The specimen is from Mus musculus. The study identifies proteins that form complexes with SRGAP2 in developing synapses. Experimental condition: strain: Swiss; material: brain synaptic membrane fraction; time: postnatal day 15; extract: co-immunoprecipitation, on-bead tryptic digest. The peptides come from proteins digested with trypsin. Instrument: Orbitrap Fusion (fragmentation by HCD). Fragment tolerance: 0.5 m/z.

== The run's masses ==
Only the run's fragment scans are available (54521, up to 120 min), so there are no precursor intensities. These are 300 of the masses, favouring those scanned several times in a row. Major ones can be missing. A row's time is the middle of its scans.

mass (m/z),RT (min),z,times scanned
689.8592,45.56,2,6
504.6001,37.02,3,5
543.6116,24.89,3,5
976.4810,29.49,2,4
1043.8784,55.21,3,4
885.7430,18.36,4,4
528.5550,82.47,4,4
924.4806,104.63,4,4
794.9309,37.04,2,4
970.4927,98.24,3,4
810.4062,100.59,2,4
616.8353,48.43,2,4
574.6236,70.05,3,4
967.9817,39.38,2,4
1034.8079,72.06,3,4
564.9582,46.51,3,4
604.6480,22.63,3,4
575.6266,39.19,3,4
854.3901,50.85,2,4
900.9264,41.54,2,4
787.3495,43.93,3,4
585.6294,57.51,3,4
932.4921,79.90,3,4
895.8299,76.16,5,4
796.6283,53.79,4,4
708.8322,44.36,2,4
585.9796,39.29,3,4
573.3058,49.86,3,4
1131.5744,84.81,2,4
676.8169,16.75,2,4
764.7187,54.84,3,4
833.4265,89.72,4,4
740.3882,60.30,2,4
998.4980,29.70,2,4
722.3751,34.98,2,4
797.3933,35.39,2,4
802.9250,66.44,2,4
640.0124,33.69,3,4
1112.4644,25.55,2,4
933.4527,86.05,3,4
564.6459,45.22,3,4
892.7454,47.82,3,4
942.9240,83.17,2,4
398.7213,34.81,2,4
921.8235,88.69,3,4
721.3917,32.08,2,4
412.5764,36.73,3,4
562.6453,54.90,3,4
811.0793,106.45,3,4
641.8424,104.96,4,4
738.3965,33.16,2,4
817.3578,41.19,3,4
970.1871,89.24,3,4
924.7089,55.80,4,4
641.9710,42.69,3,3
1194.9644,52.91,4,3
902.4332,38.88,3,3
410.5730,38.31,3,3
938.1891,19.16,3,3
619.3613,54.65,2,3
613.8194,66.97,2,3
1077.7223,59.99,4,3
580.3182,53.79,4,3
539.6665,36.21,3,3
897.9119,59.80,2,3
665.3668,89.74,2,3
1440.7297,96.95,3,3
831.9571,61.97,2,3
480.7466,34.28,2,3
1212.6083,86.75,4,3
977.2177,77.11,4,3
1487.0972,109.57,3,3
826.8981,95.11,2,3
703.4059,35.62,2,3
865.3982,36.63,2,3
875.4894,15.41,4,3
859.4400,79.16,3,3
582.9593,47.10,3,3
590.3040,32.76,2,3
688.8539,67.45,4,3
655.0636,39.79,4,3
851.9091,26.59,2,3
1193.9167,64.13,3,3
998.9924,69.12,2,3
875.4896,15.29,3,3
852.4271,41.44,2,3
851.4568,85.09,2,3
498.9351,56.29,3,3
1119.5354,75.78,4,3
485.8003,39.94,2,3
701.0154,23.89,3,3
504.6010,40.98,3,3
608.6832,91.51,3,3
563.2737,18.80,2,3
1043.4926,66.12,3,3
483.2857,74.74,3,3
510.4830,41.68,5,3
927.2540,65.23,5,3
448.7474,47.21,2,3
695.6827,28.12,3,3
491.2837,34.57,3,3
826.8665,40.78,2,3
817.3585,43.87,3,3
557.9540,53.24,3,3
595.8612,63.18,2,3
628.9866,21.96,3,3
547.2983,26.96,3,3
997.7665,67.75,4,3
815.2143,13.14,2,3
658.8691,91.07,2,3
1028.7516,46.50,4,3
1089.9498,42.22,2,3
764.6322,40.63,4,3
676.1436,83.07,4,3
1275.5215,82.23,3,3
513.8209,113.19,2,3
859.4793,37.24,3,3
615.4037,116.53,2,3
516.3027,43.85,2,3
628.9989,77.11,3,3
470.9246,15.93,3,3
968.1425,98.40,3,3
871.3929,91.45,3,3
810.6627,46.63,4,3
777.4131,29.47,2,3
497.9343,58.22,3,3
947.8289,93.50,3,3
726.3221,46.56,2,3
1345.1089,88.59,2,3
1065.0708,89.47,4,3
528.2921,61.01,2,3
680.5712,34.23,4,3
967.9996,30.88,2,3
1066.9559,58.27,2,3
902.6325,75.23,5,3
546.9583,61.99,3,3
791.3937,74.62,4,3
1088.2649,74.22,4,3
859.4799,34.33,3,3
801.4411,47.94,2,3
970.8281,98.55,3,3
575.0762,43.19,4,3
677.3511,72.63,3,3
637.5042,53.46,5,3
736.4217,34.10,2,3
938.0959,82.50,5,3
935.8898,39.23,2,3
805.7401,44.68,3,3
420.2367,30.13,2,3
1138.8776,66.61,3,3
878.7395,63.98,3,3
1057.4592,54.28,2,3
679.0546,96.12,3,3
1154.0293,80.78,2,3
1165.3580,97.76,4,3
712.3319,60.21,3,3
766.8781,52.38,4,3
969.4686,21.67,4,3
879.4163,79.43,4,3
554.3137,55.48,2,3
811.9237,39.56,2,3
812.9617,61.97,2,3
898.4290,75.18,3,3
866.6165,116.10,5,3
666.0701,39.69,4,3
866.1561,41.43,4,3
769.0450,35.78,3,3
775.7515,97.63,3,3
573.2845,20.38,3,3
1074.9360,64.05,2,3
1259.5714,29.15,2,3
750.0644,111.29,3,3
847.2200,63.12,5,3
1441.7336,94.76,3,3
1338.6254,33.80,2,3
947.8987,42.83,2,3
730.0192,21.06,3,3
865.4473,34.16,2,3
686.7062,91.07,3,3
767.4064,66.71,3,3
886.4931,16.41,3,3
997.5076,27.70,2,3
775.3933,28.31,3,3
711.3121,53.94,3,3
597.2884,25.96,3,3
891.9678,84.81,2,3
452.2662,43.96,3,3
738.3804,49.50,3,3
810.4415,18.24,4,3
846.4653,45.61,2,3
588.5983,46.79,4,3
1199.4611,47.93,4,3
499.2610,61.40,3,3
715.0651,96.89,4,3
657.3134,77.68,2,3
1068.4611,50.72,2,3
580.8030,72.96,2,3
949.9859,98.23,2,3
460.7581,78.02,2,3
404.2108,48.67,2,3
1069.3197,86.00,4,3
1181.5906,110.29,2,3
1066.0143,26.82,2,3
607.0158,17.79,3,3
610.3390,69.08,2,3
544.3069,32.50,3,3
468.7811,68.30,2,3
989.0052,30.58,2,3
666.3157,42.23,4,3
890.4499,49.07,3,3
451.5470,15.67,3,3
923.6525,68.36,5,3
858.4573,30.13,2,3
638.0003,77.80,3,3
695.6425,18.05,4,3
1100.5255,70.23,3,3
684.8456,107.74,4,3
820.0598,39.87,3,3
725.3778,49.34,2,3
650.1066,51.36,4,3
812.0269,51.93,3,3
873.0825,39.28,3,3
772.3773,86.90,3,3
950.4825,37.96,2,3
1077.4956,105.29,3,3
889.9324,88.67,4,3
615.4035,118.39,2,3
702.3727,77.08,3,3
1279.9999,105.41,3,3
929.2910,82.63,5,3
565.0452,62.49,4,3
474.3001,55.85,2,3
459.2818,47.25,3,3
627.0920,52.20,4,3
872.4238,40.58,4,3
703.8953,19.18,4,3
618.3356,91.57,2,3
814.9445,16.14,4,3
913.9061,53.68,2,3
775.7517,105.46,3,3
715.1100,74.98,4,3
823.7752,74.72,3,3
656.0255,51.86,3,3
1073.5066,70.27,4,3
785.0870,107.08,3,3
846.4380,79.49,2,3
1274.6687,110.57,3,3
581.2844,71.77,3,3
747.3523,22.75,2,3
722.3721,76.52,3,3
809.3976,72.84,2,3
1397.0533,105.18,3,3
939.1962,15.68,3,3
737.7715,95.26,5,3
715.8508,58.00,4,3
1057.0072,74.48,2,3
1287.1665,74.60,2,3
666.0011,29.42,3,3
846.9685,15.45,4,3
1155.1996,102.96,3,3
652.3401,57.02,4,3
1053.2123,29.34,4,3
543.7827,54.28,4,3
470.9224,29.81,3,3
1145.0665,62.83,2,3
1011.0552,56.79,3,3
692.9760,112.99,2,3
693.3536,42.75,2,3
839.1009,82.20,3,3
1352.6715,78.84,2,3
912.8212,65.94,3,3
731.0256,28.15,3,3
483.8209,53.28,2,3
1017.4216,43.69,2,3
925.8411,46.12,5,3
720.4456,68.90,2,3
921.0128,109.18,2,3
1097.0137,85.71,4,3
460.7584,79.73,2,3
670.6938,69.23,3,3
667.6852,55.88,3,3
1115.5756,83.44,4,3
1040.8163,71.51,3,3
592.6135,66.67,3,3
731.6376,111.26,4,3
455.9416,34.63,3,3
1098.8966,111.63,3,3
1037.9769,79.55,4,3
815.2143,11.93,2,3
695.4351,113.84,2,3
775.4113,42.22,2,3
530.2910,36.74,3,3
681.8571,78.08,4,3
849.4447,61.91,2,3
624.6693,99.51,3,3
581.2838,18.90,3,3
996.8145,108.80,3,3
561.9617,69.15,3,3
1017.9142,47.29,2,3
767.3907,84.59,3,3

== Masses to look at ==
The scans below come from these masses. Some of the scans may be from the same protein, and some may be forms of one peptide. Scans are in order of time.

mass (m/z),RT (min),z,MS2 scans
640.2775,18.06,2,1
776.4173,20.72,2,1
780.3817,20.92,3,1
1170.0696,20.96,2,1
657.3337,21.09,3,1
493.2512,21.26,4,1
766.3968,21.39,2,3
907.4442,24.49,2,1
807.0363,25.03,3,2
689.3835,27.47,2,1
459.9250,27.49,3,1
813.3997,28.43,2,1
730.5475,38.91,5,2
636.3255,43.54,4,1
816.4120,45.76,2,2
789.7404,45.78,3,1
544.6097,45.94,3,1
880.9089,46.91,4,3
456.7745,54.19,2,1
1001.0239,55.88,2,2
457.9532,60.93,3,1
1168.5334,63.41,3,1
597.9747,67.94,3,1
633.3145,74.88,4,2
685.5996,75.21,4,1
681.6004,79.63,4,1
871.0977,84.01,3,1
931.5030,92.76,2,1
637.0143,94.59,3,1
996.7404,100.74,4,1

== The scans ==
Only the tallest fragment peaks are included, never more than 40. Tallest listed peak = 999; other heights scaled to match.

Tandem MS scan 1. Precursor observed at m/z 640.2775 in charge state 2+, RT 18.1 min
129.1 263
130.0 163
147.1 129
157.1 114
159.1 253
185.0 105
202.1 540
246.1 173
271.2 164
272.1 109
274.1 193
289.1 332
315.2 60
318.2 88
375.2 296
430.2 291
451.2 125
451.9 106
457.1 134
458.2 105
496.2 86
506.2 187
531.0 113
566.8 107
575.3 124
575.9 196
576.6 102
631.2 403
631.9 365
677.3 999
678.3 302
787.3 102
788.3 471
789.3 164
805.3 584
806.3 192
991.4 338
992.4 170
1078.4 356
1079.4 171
What each peak is:
y(1) +K 147.1
y(3) +GN 318.2
y(4) +G 375.2
y(5) +M 506.2
y(7) +GN 677.3
y(8) +Q 805.3
y(9) +W 991.4
y(9)++ 496.2
y(10) +S 1078.4
b(2) +SN 202.1
b(3) +S 289.1
y(1)-H2O 129.1
y(8)-H2O 787.3
y(8)-NH3 788.3
b(2)-NH3 185.0
b(3)-H2O 271.2
b(4)-H2O 457.1
a(5) 575.3
precursor-H2O++ 631.2
immonium W 159.1
y(7) iso1 678.3
y(8)-NH3 iso1 789.3
y(8) iso1 806.3
y(9) iso1 992.4
y(10) iso1 1079.4
Peptide candidates:
* SNSWQGNMGGNK, probability 0.99

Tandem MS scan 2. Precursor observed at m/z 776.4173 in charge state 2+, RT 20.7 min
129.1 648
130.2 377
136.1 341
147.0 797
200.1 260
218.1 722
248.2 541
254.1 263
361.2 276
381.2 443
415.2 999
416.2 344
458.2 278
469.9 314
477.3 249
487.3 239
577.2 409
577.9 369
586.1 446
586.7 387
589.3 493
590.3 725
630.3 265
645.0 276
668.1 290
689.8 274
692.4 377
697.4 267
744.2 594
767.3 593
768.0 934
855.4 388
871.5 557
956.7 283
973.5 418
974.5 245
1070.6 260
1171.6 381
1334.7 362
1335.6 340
What each peak is:
y(1) +K 147.0
y(2) +A 218.1
y(3) +Y 381.2
y(6) +TNT 697.4
y(11)++ 630.3
b(6) 692.4
b(7) +Y 855.4
b(8) +T 956.7
b(9) +N 1070.6
b(10) +T 1171.6
b(11) +Y 1334.7
b(11)++ 668.1
y(1)-H2O 129.1
y(2)-H2O 200.1
b(4)-NH3 477.3
precursor-H2O++ 767.3
immonium Y 136.1
b(11) iso1 1335.6
Peptide candidates:
* HRLSVVYTNTYAK, probability 0.99

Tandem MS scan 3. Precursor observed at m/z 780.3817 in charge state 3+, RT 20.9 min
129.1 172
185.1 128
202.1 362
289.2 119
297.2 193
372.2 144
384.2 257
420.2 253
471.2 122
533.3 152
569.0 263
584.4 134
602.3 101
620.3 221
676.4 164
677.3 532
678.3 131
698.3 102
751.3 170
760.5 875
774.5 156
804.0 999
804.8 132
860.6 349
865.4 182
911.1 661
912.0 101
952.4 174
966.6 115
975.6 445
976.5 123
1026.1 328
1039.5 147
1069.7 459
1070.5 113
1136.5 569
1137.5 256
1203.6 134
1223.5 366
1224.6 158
What each peak is:
y(4) 420.2
y(5) +I 533.3
y(6) +S 620.3
y(7) +G 677.3
y(9) +ST 865.4
y(10) +S 952.4
y(11) +S 1039.5
y(12) +P 1136.5
y(12)++ 569.0
y(13) +S 1223.5
y(14)++ +K 676.4
y(16)++ +PA 760.5
y(17)++ +S 804.0
y(19)++ +TL 911.1
y(20)++ +E 975.6
y(21)++ +T 1026.1
y(22)++ +S 1069.7
b(2) +SN 202.1
b(3) +S 289.2
b(12) 1203.6
y(20)-H2O++ 966.6
b(2)-NH3 185.1
b(4)-H2O 372.2
b(12)++ or y(6)-H2O 602.3
y(18)++ or b(18)++ 860.6
precursor-H2O+++ 774.5
y(7) iso1 678.3
y(12) iso1 1137.5
y(13) iso1 1224.6
Peptide candidates:
* SNSTETLSPAKSPSSSTGSIASSR, probability 0.99

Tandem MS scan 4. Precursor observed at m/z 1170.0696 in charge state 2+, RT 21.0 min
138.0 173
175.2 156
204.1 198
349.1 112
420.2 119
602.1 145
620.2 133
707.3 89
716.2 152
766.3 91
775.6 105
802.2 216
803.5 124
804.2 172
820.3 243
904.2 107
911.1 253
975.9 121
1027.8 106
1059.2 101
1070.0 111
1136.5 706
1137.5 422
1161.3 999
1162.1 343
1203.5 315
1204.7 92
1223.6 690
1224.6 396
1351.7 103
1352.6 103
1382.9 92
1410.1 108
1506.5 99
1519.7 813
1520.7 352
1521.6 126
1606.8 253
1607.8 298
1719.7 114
The same neutral mass as scan 3, at another charge and at about the same time. Recurring here: that scan's b(12), y(4), y(12), y(13), y(17)++, y(19)++, y(20)++ and y(22)++.
What each peak is:
y(1) +R 175.2
y(3) +SS 349.1
y(4) +A 420.2
y(12) 1136.5
y(13) +S 1223.6
y(14) +K 1351.7
y(16) +PA 1519.7
y(17) +S 1606.8
y(17)++ 804.2
y(19)++ +TL 911.1
y(20)++ +E 975.9
y(22)++ +ST 1070.0
b(6) 620.2
b(8) +LS 820.3
b(12) 1203.5
b(18) 1719.7
b(6)-H2O 602.1
b(7)-NH3 716.2
b(8)-H2O 802.2
precursor-H2O++ 1161.3
y(12) iso1 1137.5
b(12) iso1 1204.7
y(13) iso1 1224.6
y(14) iso1 1352.6
y(16) iso1 1520.7
y(17) iso1 1607.8
Peptide candidates:
* SNSTETLSPAKSPSSSTGSIASSR, probability 0.99

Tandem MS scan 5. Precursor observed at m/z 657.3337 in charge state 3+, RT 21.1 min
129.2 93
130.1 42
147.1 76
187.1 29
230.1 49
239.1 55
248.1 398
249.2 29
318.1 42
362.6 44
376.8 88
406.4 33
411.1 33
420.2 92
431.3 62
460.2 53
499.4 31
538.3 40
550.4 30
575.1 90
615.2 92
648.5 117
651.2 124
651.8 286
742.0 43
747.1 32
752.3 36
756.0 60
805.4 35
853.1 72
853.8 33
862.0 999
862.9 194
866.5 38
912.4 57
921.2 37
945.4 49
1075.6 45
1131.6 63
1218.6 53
What each peak is:
y(1) +K 147.1
y(2) +T 248.1
y(4) +PD 460.2
y(8) 945.4
y(9) +W 1131.6
y(10) +S 1218.6
y(14)+++ 538.3
b(6) 615.2
b(7) +H 752.3
b(7)++ 376.8
b(8)++ +S 420.2
b(13)++ 756.0
b(15)++ +PD 862.0
b(15)+++ 575.1
b(16)++ +T 912.4
y(2)-H2O 230.1
b(8)-H2O++ 411.1
a(1) 129.2
precursor-H2O+++ 651.2
Peptide candidates:
* RSNGLSHSWSERIPDTK, probability 0.90

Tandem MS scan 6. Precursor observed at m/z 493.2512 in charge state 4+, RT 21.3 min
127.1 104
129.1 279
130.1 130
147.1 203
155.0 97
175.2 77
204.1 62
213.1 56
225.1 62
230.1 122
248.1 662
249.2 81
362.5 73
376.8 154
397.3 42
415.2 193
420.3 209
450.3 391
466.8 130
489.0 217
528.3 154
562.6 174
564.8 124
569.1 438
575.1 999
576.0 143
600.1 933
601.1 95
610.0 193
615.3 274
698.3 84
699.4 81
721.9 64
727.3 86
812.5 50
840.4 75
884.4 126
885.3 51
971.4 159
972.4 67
The same neutral mass as scan 5, at another charge and at about the same time. Shared peaks include that scan's b(6), b(7)++, b(8)++, b(15)+++, y(1) and y(2).
What each peak is:
y(1) +K 147.1
y(2) +T 248.1
y(10)++ 610.0
y(12)++ +SH 721.9
b(4) 415.2
b(5) +L 528.3
b(6) +S 615.3
b(7)++ +H 376.8
b(8)++ +S 420.3
b(12)+++ 466.8
b(15)+++ +IPD 575.1
y(2)-H2O 230.1
y(7)-H2O 840.4
a(1) or y(1)-H2O 129.1
precursor-H2O++++ 489.0
Peptide candidates:
* RSNGLSHSWSERIPDTK, probability 0.99

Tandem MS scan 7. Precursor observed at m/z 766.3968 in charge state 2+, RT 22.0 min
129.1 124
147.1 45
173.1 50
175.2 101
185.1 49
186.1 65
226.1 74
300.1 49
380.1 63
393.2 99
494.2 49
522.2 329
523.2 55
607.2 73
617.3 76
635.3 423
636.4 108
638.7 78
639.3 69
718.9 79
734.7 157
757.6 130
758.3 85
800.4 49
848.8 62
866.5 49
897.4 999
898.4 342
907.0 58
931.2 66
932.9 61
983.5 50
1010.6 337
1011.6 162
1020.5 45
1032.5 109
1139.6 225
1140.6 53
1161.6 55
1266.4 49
What each peak is:
y(1) +R 175.2
y(7) 800.4
y(8) +P 897.4
y(9) +L 1010.6
y(10) +E 1139.6
y(11)++ +H 638.7
b(2) +SP 185.1
b(4) +AH 393.2
b(5) +E 522.2
b(6) +L 635.3
b(6)-H2O 617.3
a(5) 494.2
a(6) 607.2
precursor-H2O++ 757.6
precursor-NH3++ 758.3
b(5) iso1 523.2
b(6) iso1 636.4
y(8) iso1 898.4
y(9) iso1 1011.6
y(10) iso1 1140.6
Peptide candidates:
* SPAHELPPSQEALR, probability 0.99

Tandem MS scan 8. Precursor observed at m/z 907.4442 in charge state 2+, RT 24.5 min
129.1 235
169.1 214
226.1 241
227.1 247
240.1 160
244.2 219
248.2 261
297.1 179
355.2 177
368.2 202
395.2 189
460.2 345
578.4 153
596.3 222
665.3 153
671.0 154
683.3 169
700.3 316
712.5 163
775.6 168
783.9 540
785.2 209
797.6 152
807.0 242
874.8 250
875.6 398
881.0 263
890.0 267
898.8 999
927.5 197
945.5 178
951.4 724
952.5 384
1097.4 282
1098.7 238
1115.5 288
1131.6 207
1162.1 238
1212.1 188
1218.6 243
Relative to scan 5, this peptide measures about 156.11 Da lighter. The peaks in common include scan 5's y(2), y(4), y(8), y(9) and y(10). Moved by the same mass, divided by the ion's charge: that scan's b(7) to 596.3 (b(6) here), b(15)++ to 783.9 (b(14)++ here).
What each peak is:
y(2) +TK 248.2
y(4) +PD 460.2
y(8) 945.5
y(9) +W 1131.6
y(10) +S 1218.6
y(14)++ 807.0
b(6) 596.3
b(7) +S 683.3
b(14)++ 783.9
y(1)-H2O 129.1
y(8)-H2O 927.5
b(4)-NH3 355.2
b(6)-H2O 578.4
b(7)-H2O 665.3
precursor-H2O++ 898.8
Peptide candidates:
* SNGLSHSWSERIPDTK, probability 0.90

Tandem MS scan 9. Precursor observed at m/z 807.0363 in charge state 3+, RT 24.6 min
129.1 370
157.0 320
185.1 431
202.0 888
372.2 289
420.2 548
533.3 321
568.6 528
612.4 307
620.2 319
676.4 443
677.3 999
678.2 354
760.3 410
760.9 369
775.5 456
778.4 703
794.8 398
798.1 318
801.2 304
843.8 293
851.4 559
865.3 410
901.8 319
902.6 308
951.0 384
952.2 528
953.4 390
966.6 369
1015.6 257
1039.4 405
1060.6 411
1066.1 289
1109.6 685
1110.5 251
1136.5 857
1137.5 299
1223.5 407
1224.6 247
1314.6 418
Compared with scan 4, this peptide measures about 79.96 Da heavier. The peaks in common include scan 4's y(4), y(12) and y(13). Moved by the same mass, divided by the ion's charge: scan 4's y(17)++ to 843.8, y(19)++ to 951.0, y(20)++ to 1015.6, y(22)++ to 1109.6.
What each peak is:
y(4) 420.2
y(5) +I 533.3
y(7) +GS 677.3
y(8) +T 778.4
y(9) +S 865.3
y(11) +SS 1039.4
y(12) +P 1136.5
y(12)++ 568.6
y(13) +S 1223.5
y(13)++ 612.4
y(14)++ +K 676.4
y(16)++ +PA 760.3
y(17)++ +S[+79.9663] 843.8
y(19)++ +TL 951.0
y(20)++ +E 1015.6
y(21)++ +T 1066.1
y(22)++ +S 1109.6
b(2) +SN 202.0
y(1)-H2O 157.0
y(20)-H3PO4++ 966.6
y(22)-H3PO4++ 1060.6
b(2)-NH3 185.1
b(4)-H2O 372.2
y(6) or b(6) 620.2
b(18)-H3PO4++ or y(18)-H3PO4++ 851.4
precursor-H2O+++ 801.2
y(7) iso1 678.2
y(12) iso1 1137.5
y(13) iso1 1224.6
Peptide candidates:
* SNSTETLS[+79.9663]PAKSPSSSTGSIASSR, probability 0.98

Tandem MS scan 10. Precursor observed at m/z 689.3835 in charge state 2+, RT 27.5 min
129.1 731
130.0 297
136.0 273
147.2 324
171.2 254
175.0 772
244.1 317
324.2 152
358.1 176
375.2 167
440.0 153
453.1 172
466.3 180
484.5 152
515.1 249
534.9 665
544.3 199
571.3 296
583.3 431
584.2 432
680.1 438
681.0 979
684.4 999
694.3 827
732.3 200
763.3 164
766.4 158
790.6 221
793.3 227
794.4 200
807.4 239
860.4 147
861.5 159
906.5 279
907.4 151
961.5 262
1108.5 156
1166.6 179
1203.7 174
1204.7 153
What each peak is:
y(1) +R 175.0
y(3) +TV 375.2
y(5) +PV 571.3
y(6) +L 684.4
y(9)++ +RLD 534.9
b(4) 466.3
b(6) +LD 694.3
b(7) +L 807.4
b(11) 1203.7
y(10)-NH3 1166.6
y(10)-H2O++ 583.3
precursor-H2O++ 680.1
b(11) iso1 1204.7
Peptide candidates:
* GHDRLDLPVTVR, probability 0.99

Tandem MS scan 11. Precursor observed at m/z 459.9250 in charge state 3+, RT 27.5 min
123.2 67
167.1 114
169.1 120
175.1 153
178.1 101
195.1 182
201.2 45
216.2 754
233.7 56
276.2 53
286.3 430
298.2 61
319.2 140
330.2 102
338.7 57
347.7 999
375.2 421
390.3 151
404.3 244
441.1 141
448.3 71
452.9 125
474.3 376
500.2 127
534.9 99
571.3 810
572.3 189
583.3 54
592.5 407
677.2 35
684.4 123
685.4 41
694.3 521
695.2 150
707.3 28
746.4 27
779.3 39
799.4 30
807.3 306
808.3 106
The same neutral mass as scan 10, in a different charge state and at about the same time. Recurring here: scan 10's b(6), b(7), y(1), y(3), y(5), y(6) and y(9)++.
What each peak is:
y(1) +R 175.1
y(3) +TV 375.2
y(4) +V 474.3
y(5) +P 571.3
y(5)++ 286.3
y(6) +L 684.4
y(7) +D 799.4
y(9)++ +RL 534.9
y(10)++ +D 592.5
y(11)+++ +H 441.1
b(2) +GH 195.1
b(4)++ +DR 233.7
b(6) +LD 694.3
b(6)++ 347.7
b(7) +L 807.3
b(7)++ 404.3
b(8)++ +P 452.9
y(10)-H2O++ 583.3
b(6)-NH3 677.2
b(6)-H2O++ 338.7
a(2) 167.1
y(5) iso1 572.3
y(6) iso1 685.4
b(6) iso1 695.2
b(7) iso1 808.3
Peptide candidates:
* GHDRLDLPVTVR, probability 0.99

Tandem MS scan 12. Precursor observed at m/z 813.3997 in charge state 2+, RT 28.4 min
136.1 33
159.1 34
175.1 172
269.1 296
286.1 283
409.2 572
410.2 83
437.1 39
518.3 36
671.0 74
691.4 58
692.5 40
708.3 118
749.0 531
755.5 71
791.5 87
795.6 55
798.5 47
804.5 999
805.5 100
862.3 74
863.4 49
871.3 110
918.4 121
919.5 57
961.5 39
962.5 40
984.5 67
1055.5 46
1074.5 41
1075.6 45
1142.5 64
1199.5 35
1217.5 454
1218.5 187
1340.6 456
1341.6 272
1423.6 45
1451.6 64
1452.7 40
What each peak is:
y(1) +R 175.1
y(3) +SF 409.2
y(6) +PSD 708.3
y(7) +Y 871.3
y(8) +I 984.5
y(9) +A 1055.5
y(10) +S 1142.5
y(12) +PT 1340.6
y(12)++ 671.0
y(13)++ +R 749.0
b(2) +ER 286.1
b(7) 755.5
b(8) +Y 918.4
b(11) +PSD 1217.5
b(13) +SF 1451.6
y(6)-NH3 691.4
b(2)-NH3 269.1
b(11)-H2O 1199.5
a(10) 1074.5
a(13) 1423.6
precursor-H2O++ 804.5
immonium Y 136.1
y(3) iso1 410.2
b(8) iso1 919.5
b(11) iso1 1218.5
y(12) iso1 1341.6
b(13) iso1 1452.7
Peptide candidates:
* ERPTSAIYPSDSFR, probability 0.99

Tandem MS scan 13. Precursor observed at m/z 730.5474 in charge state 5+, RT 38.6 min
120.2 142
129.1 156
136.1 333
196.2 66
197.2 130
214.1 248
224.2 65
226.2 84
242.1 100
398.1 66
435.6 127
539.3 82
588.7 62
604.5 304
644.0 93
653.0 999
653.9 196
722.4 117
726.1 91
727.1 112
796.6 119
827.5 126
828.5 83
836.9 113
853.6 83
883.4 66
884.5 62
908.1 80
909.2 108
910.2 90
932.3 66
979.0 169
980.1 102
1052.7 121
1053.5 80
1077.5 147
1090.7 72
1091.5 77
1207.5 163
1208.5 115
What each peak is:
y(11) 1053.5
y(13) +PG 1207.5
y(13)++ 604.5
y(14)++ +P 653.0
y(17)++ +SDF 827.5
b(2) +QL 242.1
y(1)-H2O 129.1
b(2)-H2O 224.2
b(8)-H2O 883.4
a(2) 214.1
y(9) or y(18)++ 909.2
precursor-H2O^5 727.1
immonium F 120.2
immonium Y 136.1
y(13) iso1 1208.5
Peptide candidates:
* QLPQGDYVKKPGDGDSFYSDFPPGGSTNSASSSKK, probability 0.60

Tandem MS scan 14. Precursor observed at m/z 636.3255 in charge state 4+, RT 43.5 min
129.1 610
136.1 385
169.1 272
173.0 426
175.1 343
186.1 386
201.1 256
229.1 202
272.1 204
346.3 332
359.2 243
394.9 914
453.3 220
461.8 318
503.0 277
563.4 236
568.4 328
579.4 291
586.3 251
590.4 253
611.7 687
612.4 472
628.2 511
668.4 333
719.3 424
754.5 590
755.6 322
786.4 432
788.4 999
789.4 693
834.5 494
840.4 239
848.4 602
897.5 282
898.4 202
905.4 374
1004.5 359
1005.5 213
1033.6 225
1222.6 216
What each peak is:
y(1) +R 175.1
y(4) +FLK 563.4
y(5)++ +Q 346.3
y(6) +P 788.4
y(6)++ 394.9
y(8) +TD 1004.5
y(8)++ 503.0
y(9)++ +M 568.4
y(10) +S 1222.6
y(11)++ +I 668.4
b(2) +AT 173.0
b(7) 719.3
b(8) +E 848.4
b(9) +G 905.4
b(9)++ 453.3
b(10) +Q 1033.6
immonium Y 136.1
y(8) iso1 1005.5
Peptide candidates:
* ATYRGGLEGQSSISMTDPQFLKR, probability 0.99

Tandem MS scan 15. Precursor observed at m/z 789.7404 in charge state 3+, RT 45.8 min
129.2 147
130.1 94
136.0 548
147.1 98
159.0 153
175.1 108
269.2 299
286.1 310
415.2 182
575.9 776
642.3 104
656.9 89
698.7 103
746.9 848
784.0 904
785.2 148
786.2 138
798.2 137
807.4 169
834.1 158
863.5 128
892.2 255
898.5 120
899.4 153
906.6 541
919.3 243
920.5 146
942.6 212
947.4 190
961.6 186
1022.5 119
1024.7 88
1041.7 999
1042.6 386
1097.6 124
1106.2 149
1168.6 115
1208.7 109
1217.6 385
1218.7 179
Against scan 12, this peptide measures about 741.41 Da heavier. Shared peaks include scan 12's b(2), b(11) and y(1). Moved by the same mass, divided by the ion's charge: that scan's y(12)++ to 1041.7 (y(19)++ here).
What each peak is:
y(1) +R 175.1
y(10)++ 575.9
y(15)++ 863.5
y(17)++ +SA 942.6
y(19)++ +PT 1041.7
y(20)+++ +R 746.9
b(2) +ER 286.1
b(6) 642.3
b(11) 1217.6
y(4)-NH3 415.2
y(8)-H2O 898.5
b(2)-NH3 269.2
y(16)++ or y(8)-NH3 899.4
precursor-H2O+++ 784.0
immonium Y 136.0
b(11) iso1 1218.7
Peptide candidates:
* ERPTSAIYPSDSFRQSLLGSR, probability 0.90

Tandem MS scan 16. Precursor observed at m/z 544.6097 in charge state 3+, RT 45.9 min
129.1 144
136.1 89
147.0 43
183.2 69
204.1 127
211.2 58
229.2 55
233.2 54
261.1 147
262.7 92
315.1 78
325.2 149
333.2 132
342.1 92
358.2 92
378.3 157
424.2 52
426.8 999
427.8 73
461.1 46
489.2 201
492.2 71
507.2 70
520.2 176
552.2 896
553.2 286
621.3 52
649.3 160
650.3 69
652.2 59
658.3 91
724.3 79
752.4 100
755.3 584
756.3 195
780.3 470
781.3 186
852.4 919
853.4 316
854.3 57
What each peak is:
y(1) +K 147.0
y(2) +G 204.1
y(3) +E 333.2
y(6) +LPD 658.3
y(7) +P 755.3
y(7)++ 378.3
y(8) +P 852.4
y(8)++ 426.8
y(9)++ +M 492.2
y(13)++ 752.4
b(4) 552.2
b(5) +P 649.3
b(5)++ 325.2
b(6) +M 780.3
y(1)-H2O 129.1
y(3)-H2O 315.1
a(5) 621.3
immonium Y 136.1
b(4) iso1 553.2
y(7) iso1 756.3
b(6) iso1 781.3
y(8) iso1 853.4
Peptide candidates:
* KYPYPMPPLPDEGK, probability 0.99

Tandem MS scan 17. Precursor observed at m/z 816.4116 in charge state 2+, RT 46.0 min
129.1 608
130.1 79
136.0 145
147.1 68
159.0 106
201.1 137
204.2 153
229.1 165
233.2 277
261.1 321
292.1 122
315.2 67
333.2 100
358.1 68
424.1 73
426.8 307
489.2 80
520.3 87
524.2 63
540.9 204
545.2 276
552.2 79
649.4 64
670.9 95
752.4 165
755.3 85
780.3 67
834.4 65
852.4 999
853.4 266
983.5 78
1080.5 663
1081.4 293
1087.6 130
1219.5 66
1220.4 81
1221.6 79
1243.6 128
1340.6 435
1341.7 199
Same neutral mass as scan 16, in a different charge state and at about the same time. The peaks in common include that scan's b(5), b(6), y(1), y(2), y(3), y(7), y(8) and y(8)++.
What each peak is:
y(1) +K 147.1
y(2) +G 204.2
y(3) +E 333.2
y(5) +PD 545.2
y(7) +PL 755.3
y(8) +P 852.4
y(8)++ 426.8
y(9) +M 983.5
y(10) +P 1080.5
y(10)++ 540.9
y(11) +Y 1243.6
y(12) +P 1340.6
y(12)++ 670.9
b(2) +KY 292.1
b(4) +PY 552.2
b(5) +P 649.4
b(6) +M 780.3
b(9) +PPL 1087.6
y(1)-H2O 129.1
y(3)-H2O 315.2
y(8)-H2O 834.4
a(4) 524.2
a(6) or y(13)++ 752.4
immonium Y 136.0
y(8) iso1 853.4
y(10) iso1 1081.4
y(12) iso1 1341.7
Peptide candidates:
* KYPYPMPPLPDEGK, probability 0.99

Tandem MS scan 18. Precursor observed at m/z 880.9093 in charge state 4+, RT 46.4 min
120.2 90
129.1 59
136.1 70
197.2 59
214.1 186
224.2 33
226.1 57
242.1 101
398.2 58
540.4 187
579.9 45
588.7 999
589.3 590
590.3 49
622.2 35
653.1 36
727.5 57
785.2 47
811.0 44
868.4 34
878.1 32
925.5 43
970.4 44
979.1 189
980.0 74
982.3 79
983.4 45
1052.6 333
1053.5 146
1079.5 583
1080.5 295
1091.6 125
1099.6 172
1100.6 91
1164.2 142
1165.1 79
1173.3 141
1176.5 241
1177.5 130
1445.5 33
What each peak is:
y(9) 868.4
y(10) +G 925.5
y(11) +G 982.3
y(12) +P 1079.5
y(12)++ 540.4
y(13) +P 1176.5
y(13)++ 588.7
b(2) +QL 242.1
b(20)++ 1099.6
b(21)++ +F 1173.3
y(1)-H2O 129.1
b(2)-H2O 224.2
b(6)-NH3 622.2
b(7)-NH3 785.2
b(21)-H2O++ 1164.2
a(2) 214.1
immonium F 120.2
immonium Y 136.1
y(11) iso1 983.4
y(12) iso1 1080.5
y(13) iso1 1177.5
Peptide candidates:
* QLPQGDYVKKPGDGDSFYSDFPPGGSTNSASSSK, probability 0.60

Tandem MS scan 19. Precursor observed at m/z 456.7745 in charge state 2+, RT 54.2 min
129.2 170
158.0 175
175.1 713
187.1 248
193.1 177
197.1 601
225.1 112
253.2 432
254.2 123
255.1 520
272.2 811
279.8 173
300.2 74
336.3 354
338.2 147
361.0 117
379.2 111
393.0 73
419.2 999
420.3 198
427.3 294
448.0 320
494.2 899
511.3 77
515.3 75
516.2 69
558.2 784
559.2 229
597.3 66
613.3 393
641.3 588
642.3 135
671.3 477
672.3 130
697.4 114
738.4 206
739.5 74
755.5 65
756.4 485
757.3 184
What each peak is:
y(1) +R 175.1
y(2) +P 272.2
y(3) +F 419.2
b(2) +[-17.0265]-QL 225.1
b(3) +L 338.2
b(4) +R 494.2
b(5) +F 641.3
b(6) +P 738.4
y(1)-NH3 158.0
y(2)-NH3 255.1
a(2) 197.1
precursor-H2O++ 448.0
y(3) iso1 420.3
b(5) iso1 642.3
b(6) iso1 739.5
Peptide candidates:
* [-17.0265]-QLLRFPR, probability 0.99

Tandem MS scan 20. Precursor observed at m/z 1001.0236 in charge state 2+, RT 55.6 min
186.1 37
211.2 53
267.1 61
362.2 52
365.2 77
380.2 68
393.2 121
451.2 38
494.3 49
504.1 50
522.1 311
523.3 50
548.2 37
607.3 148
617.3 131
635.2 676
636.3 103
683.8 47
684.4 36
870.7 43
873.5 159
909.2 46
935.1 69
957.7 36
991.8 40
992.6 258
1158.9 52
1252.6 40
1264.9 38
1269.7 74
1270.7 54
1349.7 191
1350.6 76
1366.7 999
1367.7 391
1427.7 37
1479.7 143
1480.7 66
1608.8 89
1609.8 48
Compared with scan 7, the neutral mass is about 469.25 Da heavier. Recurring here: that scan's b(4), b(5) and b(6). Moved by the same mass, divided by the ion's charge: scan 7's y(7) to 1269.7 (y(11) here), y(8) to 1366.7 (y(12) here), y(9) to 1479.7 (y(13) here), y(10) to 1608.8 (y(14) here), y(11)++ to 873.5 (y(15)++ here).
What each peak is:
y(11) 1269.7
y(12) +P 1366.7
y(12)++ 683.8
y(13) +L 1479.7
y(14) +E 1608.8
y(15)++ +H 873.5
y(16)++ +A 909.2
b(4) 393.2
b(5) +E 522.1
b(6) +L 635.2
b(17)++ 935.1
y(11)-NH3 1252.6
y(12)-NH3 1349.7
b(5)-H2O 504.1
b(6)-H2O 617.3
a(4) 365.2
a(5) 494.3
a(6) 607.3
b(5) iso1 523.3
b(6) iso1 636.3
y(11) iso1 1270.7
y(12)-NH3 iso1 1350.6
y(12) iso1 1367.7
y(13) iso1 1480.7
Peptide candidates:
* SPAHELPPSQEALRLLEN, probability 0.99

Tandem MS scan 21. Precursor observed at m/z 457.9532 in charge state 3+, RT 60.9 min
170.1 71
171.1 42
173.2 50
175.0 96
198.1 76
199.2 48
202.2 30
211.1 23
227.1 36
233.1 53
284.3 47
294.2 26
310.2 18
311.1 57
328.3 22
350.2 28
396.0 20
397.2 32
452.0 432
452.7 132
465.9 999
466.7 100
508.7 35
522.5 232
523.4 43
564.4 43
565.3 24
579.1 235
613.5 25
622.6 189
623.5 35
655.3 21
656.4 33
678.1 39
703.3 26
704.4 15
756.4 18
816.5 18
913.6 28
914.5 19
What each peak is:
y(1) +R 175.0
y(4) +LIY 564.4
y(7)++ +PLR 465.9
y(8)++ +I 522.5
y(9)++ +I 579.1
y(10)++ +S 622.6
y(7)-NH3 913.6
b(2)-H2O 198.1
precursor-H2O+++ 452.0
y(7)-NH3 iso1 914.5
Peptide candidates:
* QSIIPLRLIYR, probability 0.99

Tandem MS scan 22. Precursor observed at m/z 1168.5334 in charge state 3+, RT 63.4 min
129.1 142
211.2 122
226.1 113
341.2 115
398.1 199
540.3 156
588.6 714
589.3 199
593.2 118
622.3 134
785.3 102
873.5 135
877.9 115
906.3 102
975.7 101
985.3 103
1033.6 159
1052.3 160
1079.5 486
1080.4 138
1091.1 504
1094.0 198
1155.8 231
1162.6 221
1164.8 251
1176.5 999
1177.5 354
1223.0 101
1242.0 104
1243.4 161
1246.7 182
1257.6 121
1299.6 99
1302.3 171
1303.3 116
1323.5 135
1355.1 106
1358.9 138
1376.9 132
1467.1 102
What each peak is:
y(12) 1079.5
y(12)++ 540.3
y(13) +P 1176.5
y(13)++ 588.6
y(14) +F 1323.5
y(25)++ 1246.7
y(32)+++ 1094.0
b(6) 622.3
b(7) +Y 785.3
b(19)++ 1033.6
b(20)++ +D 1091.1
b(21)++ +F 1164.8
y(1)-H2O 129.1
b(21)-H2O++ 1155.8
precursor-H2O+++ 1162.6
y(12) iso1 1080.4
y(13) iso1 1177.5
Peptide candidates:
* [-17.0265]-QLPQGDYVKKPGDGDSFYSDFPPGGSTNSASSSK, probability 0.60

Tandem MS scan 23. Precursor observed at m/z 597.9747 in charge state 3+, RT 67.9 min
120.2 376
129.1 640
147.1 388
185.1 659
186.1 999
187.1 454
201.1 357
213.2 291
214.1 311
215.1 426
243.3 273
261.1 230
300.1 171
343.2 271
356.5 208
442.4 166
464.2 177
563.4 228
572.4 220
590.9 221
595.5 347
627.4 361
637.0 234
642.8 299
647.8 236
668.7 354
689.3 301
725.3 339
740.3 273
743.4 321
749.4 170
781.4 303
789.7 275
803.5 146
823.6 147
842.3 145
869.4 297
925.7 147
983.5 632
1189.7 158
What each peak is:
y(1) +K 147.1
y(6) 743.4
y(7) +V 842.3
y(10) +AEM[+15.9949] 1189.7
y(10)++ 595.5
y(11)++ +F 668.7
y(13)++ +EL 789.7
b(2) +NV 214.1
b(3) +E 343.2
b(7) 803.5
b(14)++ 823.6
y(1)-H2O 129.1
y(2)-NH3 243.3
a(2) 186.1
y(12)++ or y(6)-H2O 725.3
immonium F 120.2
Peptide candidates:
* NVELFAEM[+15.9949]VHFQALK, probability 0.99

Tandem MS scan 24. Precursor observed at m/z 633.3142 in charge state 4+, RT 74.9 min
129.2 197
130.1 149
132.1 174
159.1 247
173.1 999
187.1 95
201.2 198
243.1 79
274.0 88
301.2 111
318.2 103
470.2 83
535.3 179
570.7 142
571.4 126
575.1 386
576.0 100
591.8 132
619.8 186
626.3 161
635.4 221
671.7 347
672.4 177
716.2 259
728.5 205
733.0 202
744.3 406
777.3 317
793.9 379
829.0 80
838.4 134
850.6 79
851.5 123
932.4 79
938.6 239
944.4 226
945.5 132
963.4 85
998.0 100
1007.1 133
What each peak is:
y(1) +L 132.1
y(2) +W 318.2
y(12)++ 793.9
y(13)++ +D 851.5
y(18)+++ 777.3
b(2) +SI 201.2
b(6) 716.2
b(8) +ID 944.4
b(15)++ 938.6
b(15)+++ 626.3
b(16)++ +H 1007.1
b(16)+++ 671.7
b(16)-H2O++ 998.0
a(2) 173.1
immonium W 159.1
b(8) iso1 945.5
Peptide candidates:
* SIDRPFIDPQRYEEEHLSWL, probability 0.90

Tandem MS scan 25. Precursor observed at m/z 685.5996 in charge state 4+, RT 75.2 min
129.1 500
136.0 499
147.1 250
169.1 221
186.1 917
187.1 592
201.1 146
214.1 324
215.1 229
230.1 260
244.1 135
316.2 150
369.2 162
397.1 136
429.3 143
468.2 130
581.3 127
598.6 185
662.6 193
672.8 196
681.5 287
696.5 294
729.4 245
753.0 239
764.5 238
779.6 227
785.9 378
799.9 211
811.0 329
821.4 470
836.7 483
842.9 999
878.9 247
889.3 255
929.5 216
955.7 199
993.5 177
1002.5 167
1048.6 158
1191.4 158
What each peak is:
y(1) +K 147.1
y(8) 1048.6
y(11)++ +MIV 696.5
y(12)++ +L 753.0
y(15)++ +YIE 955.7
y(19)+++ 799.9
y(20)+++ +E 842.9
b(2) +NV 214.1
b(8) 993.5
y(1)-H2O 129.1
a(2) 186.1
precursor-H2O++++ 681.5
immonium Y 136.0
Peptide candidates:
* NVEEETKYIELMIVNDHLM[+15.9949]FKK, probability 0.85
* NVEEETKYIELM[+15.9949]IVNDHLMFKK, probability 0.05
Same sequence; the site is what is uncertain.

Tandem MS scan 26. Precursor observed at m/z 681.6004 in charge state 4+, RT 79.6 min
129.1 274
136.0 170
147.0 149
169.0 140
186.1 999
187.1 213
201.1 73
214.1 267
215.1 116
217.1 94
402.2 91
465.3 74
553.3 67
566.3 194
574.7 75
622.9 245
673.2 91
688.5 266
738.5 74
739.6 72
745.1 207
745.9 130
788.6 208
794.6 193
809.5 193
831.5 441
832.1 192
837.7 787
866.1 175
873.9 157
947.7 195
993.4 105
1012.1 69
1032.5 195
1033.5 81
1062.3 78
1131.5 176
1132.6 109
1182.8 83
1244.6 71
Against scan 25, the neutral mass is about 16.00 Da lighter. Recurring here: that scan's b(2), b(8) and y(1). Moved by the same mass, divided by the ion's charge: that scan's y(8) to 1032.5, y(11)++ to 688.5, y(12)++ to 745.1, y(15)++ to 947.7, y(19)+++ to 794.6.
What each peak is:
y(1) +K 147.0
y(4) +MFK 553.3
y(6)++ +HL 402.2
y(8) +ND 1032.5
y(9) +V 1131.5
y(9)++ 566.3
y(10) +I 1244.6
y(10)++ 622.9
y(11)++ +M 688.5
y(12)++ +L 745.1
y(13)++ +E 809.5
y(14)++ +I 866.1
y(15)++ +Y 947.7
y(17)++ +TK 1062.3
y(19)+++ +EE 794.6
b(2) +NV 214.1
b(8) 993.4
y(1)-H2O 129.1
y(20)-H2O+++ 831.5
a(2) 186.1
y(20)+++ or b(14)-H2O++ 837.7
immonium Y 136.0
y(8) iso1 1033.5
y(9) iso1 1132.6
Peptide candidates:
* NVEEETKYIELMIVNDHLMFKK, probability 0.99

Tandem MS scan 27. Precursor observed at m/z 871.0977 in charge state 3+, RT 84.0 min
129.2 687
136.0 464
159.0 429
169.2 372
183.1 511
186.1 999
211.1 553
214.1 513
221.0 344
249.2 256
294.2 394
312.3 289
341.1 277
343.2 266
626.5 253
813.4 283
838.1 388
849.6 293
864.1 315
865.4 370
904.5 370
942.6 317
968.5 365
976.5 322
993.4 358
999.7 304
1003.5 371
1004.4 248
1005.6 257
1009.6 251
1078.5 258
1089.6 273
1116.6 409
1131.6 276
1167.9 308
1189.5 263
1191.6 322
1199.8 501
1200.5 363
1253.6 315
What each peak is:
y(2) +FK 294.2
y(7) 904.5
y(8) +V 1003.5
y(9) +I 1116.6
y(19)++ 1199.8
b(2) +NV 214.1
b(3) +E 343.2
b(8) 993.4
y(1)-H2O 129.2
b(7)-NH3 813.4
b(9)-NH3 1089.6
a(2) 186.1
a(9) 1078.5
precursor-H2O+++ 865.4
immonium Y 136.0
y(8) iso1 1004.4
Peptide candidates:
* NVEEETKYIELM[+15.9949]IVNDHLMFK, probability 0.90

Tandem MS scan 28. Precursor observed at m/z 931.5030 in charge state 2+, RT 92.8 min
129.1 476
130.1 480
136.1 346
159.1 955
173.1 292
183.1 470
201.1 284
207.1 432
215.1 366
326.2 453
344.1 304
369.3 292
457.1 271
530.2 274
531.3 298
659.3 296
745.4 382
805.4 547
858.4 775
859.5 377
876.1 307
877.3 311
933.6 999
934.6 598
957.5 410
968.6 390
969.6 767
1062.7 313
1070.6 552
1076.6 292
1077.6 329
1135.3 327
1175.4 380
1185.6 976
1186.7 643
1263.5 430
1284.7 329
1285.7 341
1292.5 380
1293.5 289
What each peak is:
y(6) 745.4
y(7) +I 858.4
y(8) +V 957.5
y(9) +L 1070.6
y(10) +D 1185.6
y(11) +V 1284.7
y(2)-H2O 201.1
b(6)-H2O 659.3
a(2) 207.1
y(7) iso1 859.5
y(10) iso1 1186.7
Peptide candidates:
* SFQNTVDLVIQRELTV, probability 0.90

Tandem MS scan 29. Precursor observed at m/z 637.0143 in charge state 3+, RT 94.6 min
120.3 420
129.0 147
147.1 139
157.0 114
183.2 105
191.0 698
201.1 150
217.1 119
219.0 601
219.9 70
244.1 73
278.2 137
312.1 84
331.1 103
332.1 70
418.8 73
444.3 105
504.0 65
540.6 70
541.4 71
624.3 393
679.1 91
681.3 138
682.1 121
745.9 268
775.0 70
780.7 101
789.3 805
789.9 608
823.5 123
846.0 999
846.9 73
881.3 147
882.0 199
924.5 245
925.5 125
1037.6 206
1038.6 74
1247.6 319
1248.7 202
What each peak is:
y(1) +K 147.1
y(2) +M 278.2
y(6) 823.5
y(7) +T 924.5
y(8) +I 1037.6
y(10) +PL 1247.6
y(10)++ 624.3
y(11)++ +N 681.3
y(12)++ +E 745.9
y(13)++ +S 789.3
y(14)++ +I 846.0
b(2) +FA 219.0
y(1)-H2O 129.0
b(2)-H2O 201.1
immonium F 120.3
y(7) iso1 925.5
y(8) iso1 1038.6
y(10) iso1 1248.7
Peptide candidates:
* FAISENPLITLREFMK, probability 0.99

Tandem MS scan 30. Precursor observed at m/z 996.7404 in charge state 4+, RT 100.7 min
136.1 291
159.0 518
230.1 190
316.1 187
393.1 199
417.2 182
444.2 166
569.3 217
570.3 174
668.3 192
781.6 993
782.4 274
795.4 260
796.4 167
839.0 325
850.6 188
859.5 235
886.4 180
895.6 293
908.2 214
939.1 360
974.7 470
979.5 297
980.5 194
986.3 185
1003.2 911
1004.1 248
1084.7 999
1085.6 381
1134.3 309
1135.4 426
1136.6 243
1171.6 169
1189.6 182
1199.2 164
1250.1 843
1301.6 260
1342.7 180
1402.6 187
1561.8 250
What each peak is:
y(6) 795.4
y(8) +AI 979.5
y(10) +GV 1135.4
y(12)++ +SL 668.3
y(14) +PE 1561.8
y(14)++ 781.6
y(15)++ +D 839.0
y(16)++ +L 895.6
y(17)++ +S 939.1
y(18)++ +A 974.7
y(19)++ +G 1003.2
y(20)++ +Y 1084.7
y(21)++ +V 1134.3
b(5) 569.3
b(11) 1301.6
b(12) +T 1402.6
b(14)++ +WE 859.5
y(22)-H2O++ 1189.6
immonium Y 136.1
immonium W 159.0
y(6) iso1 796.4
y(8) iso1 980.5
y(10) iso1 1136.6
Peptide candidates:
* VRDVVWDDQGMTWEVYGASLDPESLGVAIQNHLQR, probability 0.99

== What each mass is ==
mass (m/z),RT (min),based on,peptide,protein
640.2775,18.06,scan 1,SNSWQGNMGGNK,Adam22
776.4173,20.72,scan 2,HRLSVVYTNTYAK,Adam22
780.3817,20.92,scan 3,SNSTETLSPAKSPSSSTGSIASSR,Adam22
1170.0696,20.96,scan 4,SNSTETLSPAKSPSSSTGSIASSR,Adam22
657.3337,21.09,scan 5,RSNGLSHSWSERIPDTK,Adam22
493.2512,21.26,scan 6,RSNGLSHSWSERIPDTK,Adam22
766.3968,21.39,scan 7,SPAHELPPSQEALR,Srgap2
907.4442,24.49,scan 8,SNGLSHSWSERIPDTK,Adam22
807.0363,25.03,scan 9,SNSTETLS[+79.9663]PAKSPSSSTGSIASSR,Adam22
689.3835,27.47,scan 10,GHDRLDLPVTVR,Arhgef2
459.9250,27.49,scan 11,GHDRLDLPVTVR,Arhgef2
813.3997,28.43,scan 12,ERPTSAIYPSDSFR,Arhgef2
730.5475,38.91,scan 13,QLPQGDYVKKPGDGDSFYSDFPPGGSTNSASSSKK (uncertain),"Adam22, if the peptide is right"
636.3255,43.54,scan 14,ATYRGGLEGQSSISMTDPQFLKR,Lrrc7
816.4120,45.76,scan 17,KYPYPMPPLPDEGK,Adam22
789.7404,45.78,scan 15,ERPTSAIYPSDSFRQSLLGSR,Arhgef2
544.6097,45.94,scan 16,KYPYPMPPLPDEGK,Adam22
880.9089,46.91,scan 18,QLPQGDYVKKPGDGDSFYSDFPPGGSTNSASSSK (uncertain),"Adam22, if the peptide is right"
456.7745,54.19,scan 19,[-17.0265]-QLLRFPR,Adam22
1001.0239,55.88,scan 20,SPAHELPPSQEALRLLEN,Srgap2
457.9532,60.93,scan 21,QSIIPLRLIYR,Adam22
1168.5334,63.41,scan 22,[-17.0265]-QLPQGDYVKKPGDGDSFYSDFPPGGSTNSASSSK (uncertain),"Adam22, if the peptide is right"
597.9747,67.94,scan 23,NVELFAEM[+15.9949]VHFQALK,Arhgef2
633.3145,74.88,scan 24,SIDRPFIDPQRYEEEHLSWL,Vps18
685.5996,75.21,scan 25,NVEEETKYIELMIVNDHLM[+15.9949]FKK (site uncertain),Adam22
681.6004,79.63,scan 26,NVEEETKYIELMIVNDHLMFKK,Adam22
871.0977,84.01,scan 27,NVEEETKYIELM[+15.9949]IVNDHLMFK,Adam22
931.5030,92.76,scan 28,SFQNTVDLVIQRELTV,Lrrc7
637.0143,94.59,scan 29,FAISENPLITLREFMK,Adam22
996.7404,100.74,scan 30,VRDVVWDDQGMTWEVYGASLDPESLGVAIQNHLQR,Gprin3

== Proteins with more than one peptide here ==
- Scans 1, 2, 3, 4, 5, 6, 8, 9, 16, 17, 19, 21, 25, 26, 27 and 29: 11 peptides of Disintegrin and metalloproteinase domain-containing protein 22 (Adam22, Q9R1V6). These scans cover residues 46-56, 224-265, 297-312, 801-817, 830-841 and 853-890 of its 904 residues. Scans 13, 18 and 22 may belong here too.
- Scans 7 and 20: 2 peptides of SLIT-ROBO Rho GTPase-activating protein 2 (Srgap2, A0A087WNM1). These scans cover residues 841-858 of its 858 residues.
- Scans 10, 11, 12, 15 and 23: 4 peptides of Rho guanine nucleotide exchange factor 2 (Arhgef2, Q60875). These scans cover residues 118-138, 612-626 and 904-915 of its 985 residues.
- Scans 14 and 28: 2 peptides of Leucine-rich repeat-containing protein 7 (Lrrc7, Q80TE7). These scans cover residues 1146-1168 and 1475-1490 of its 1490 residues.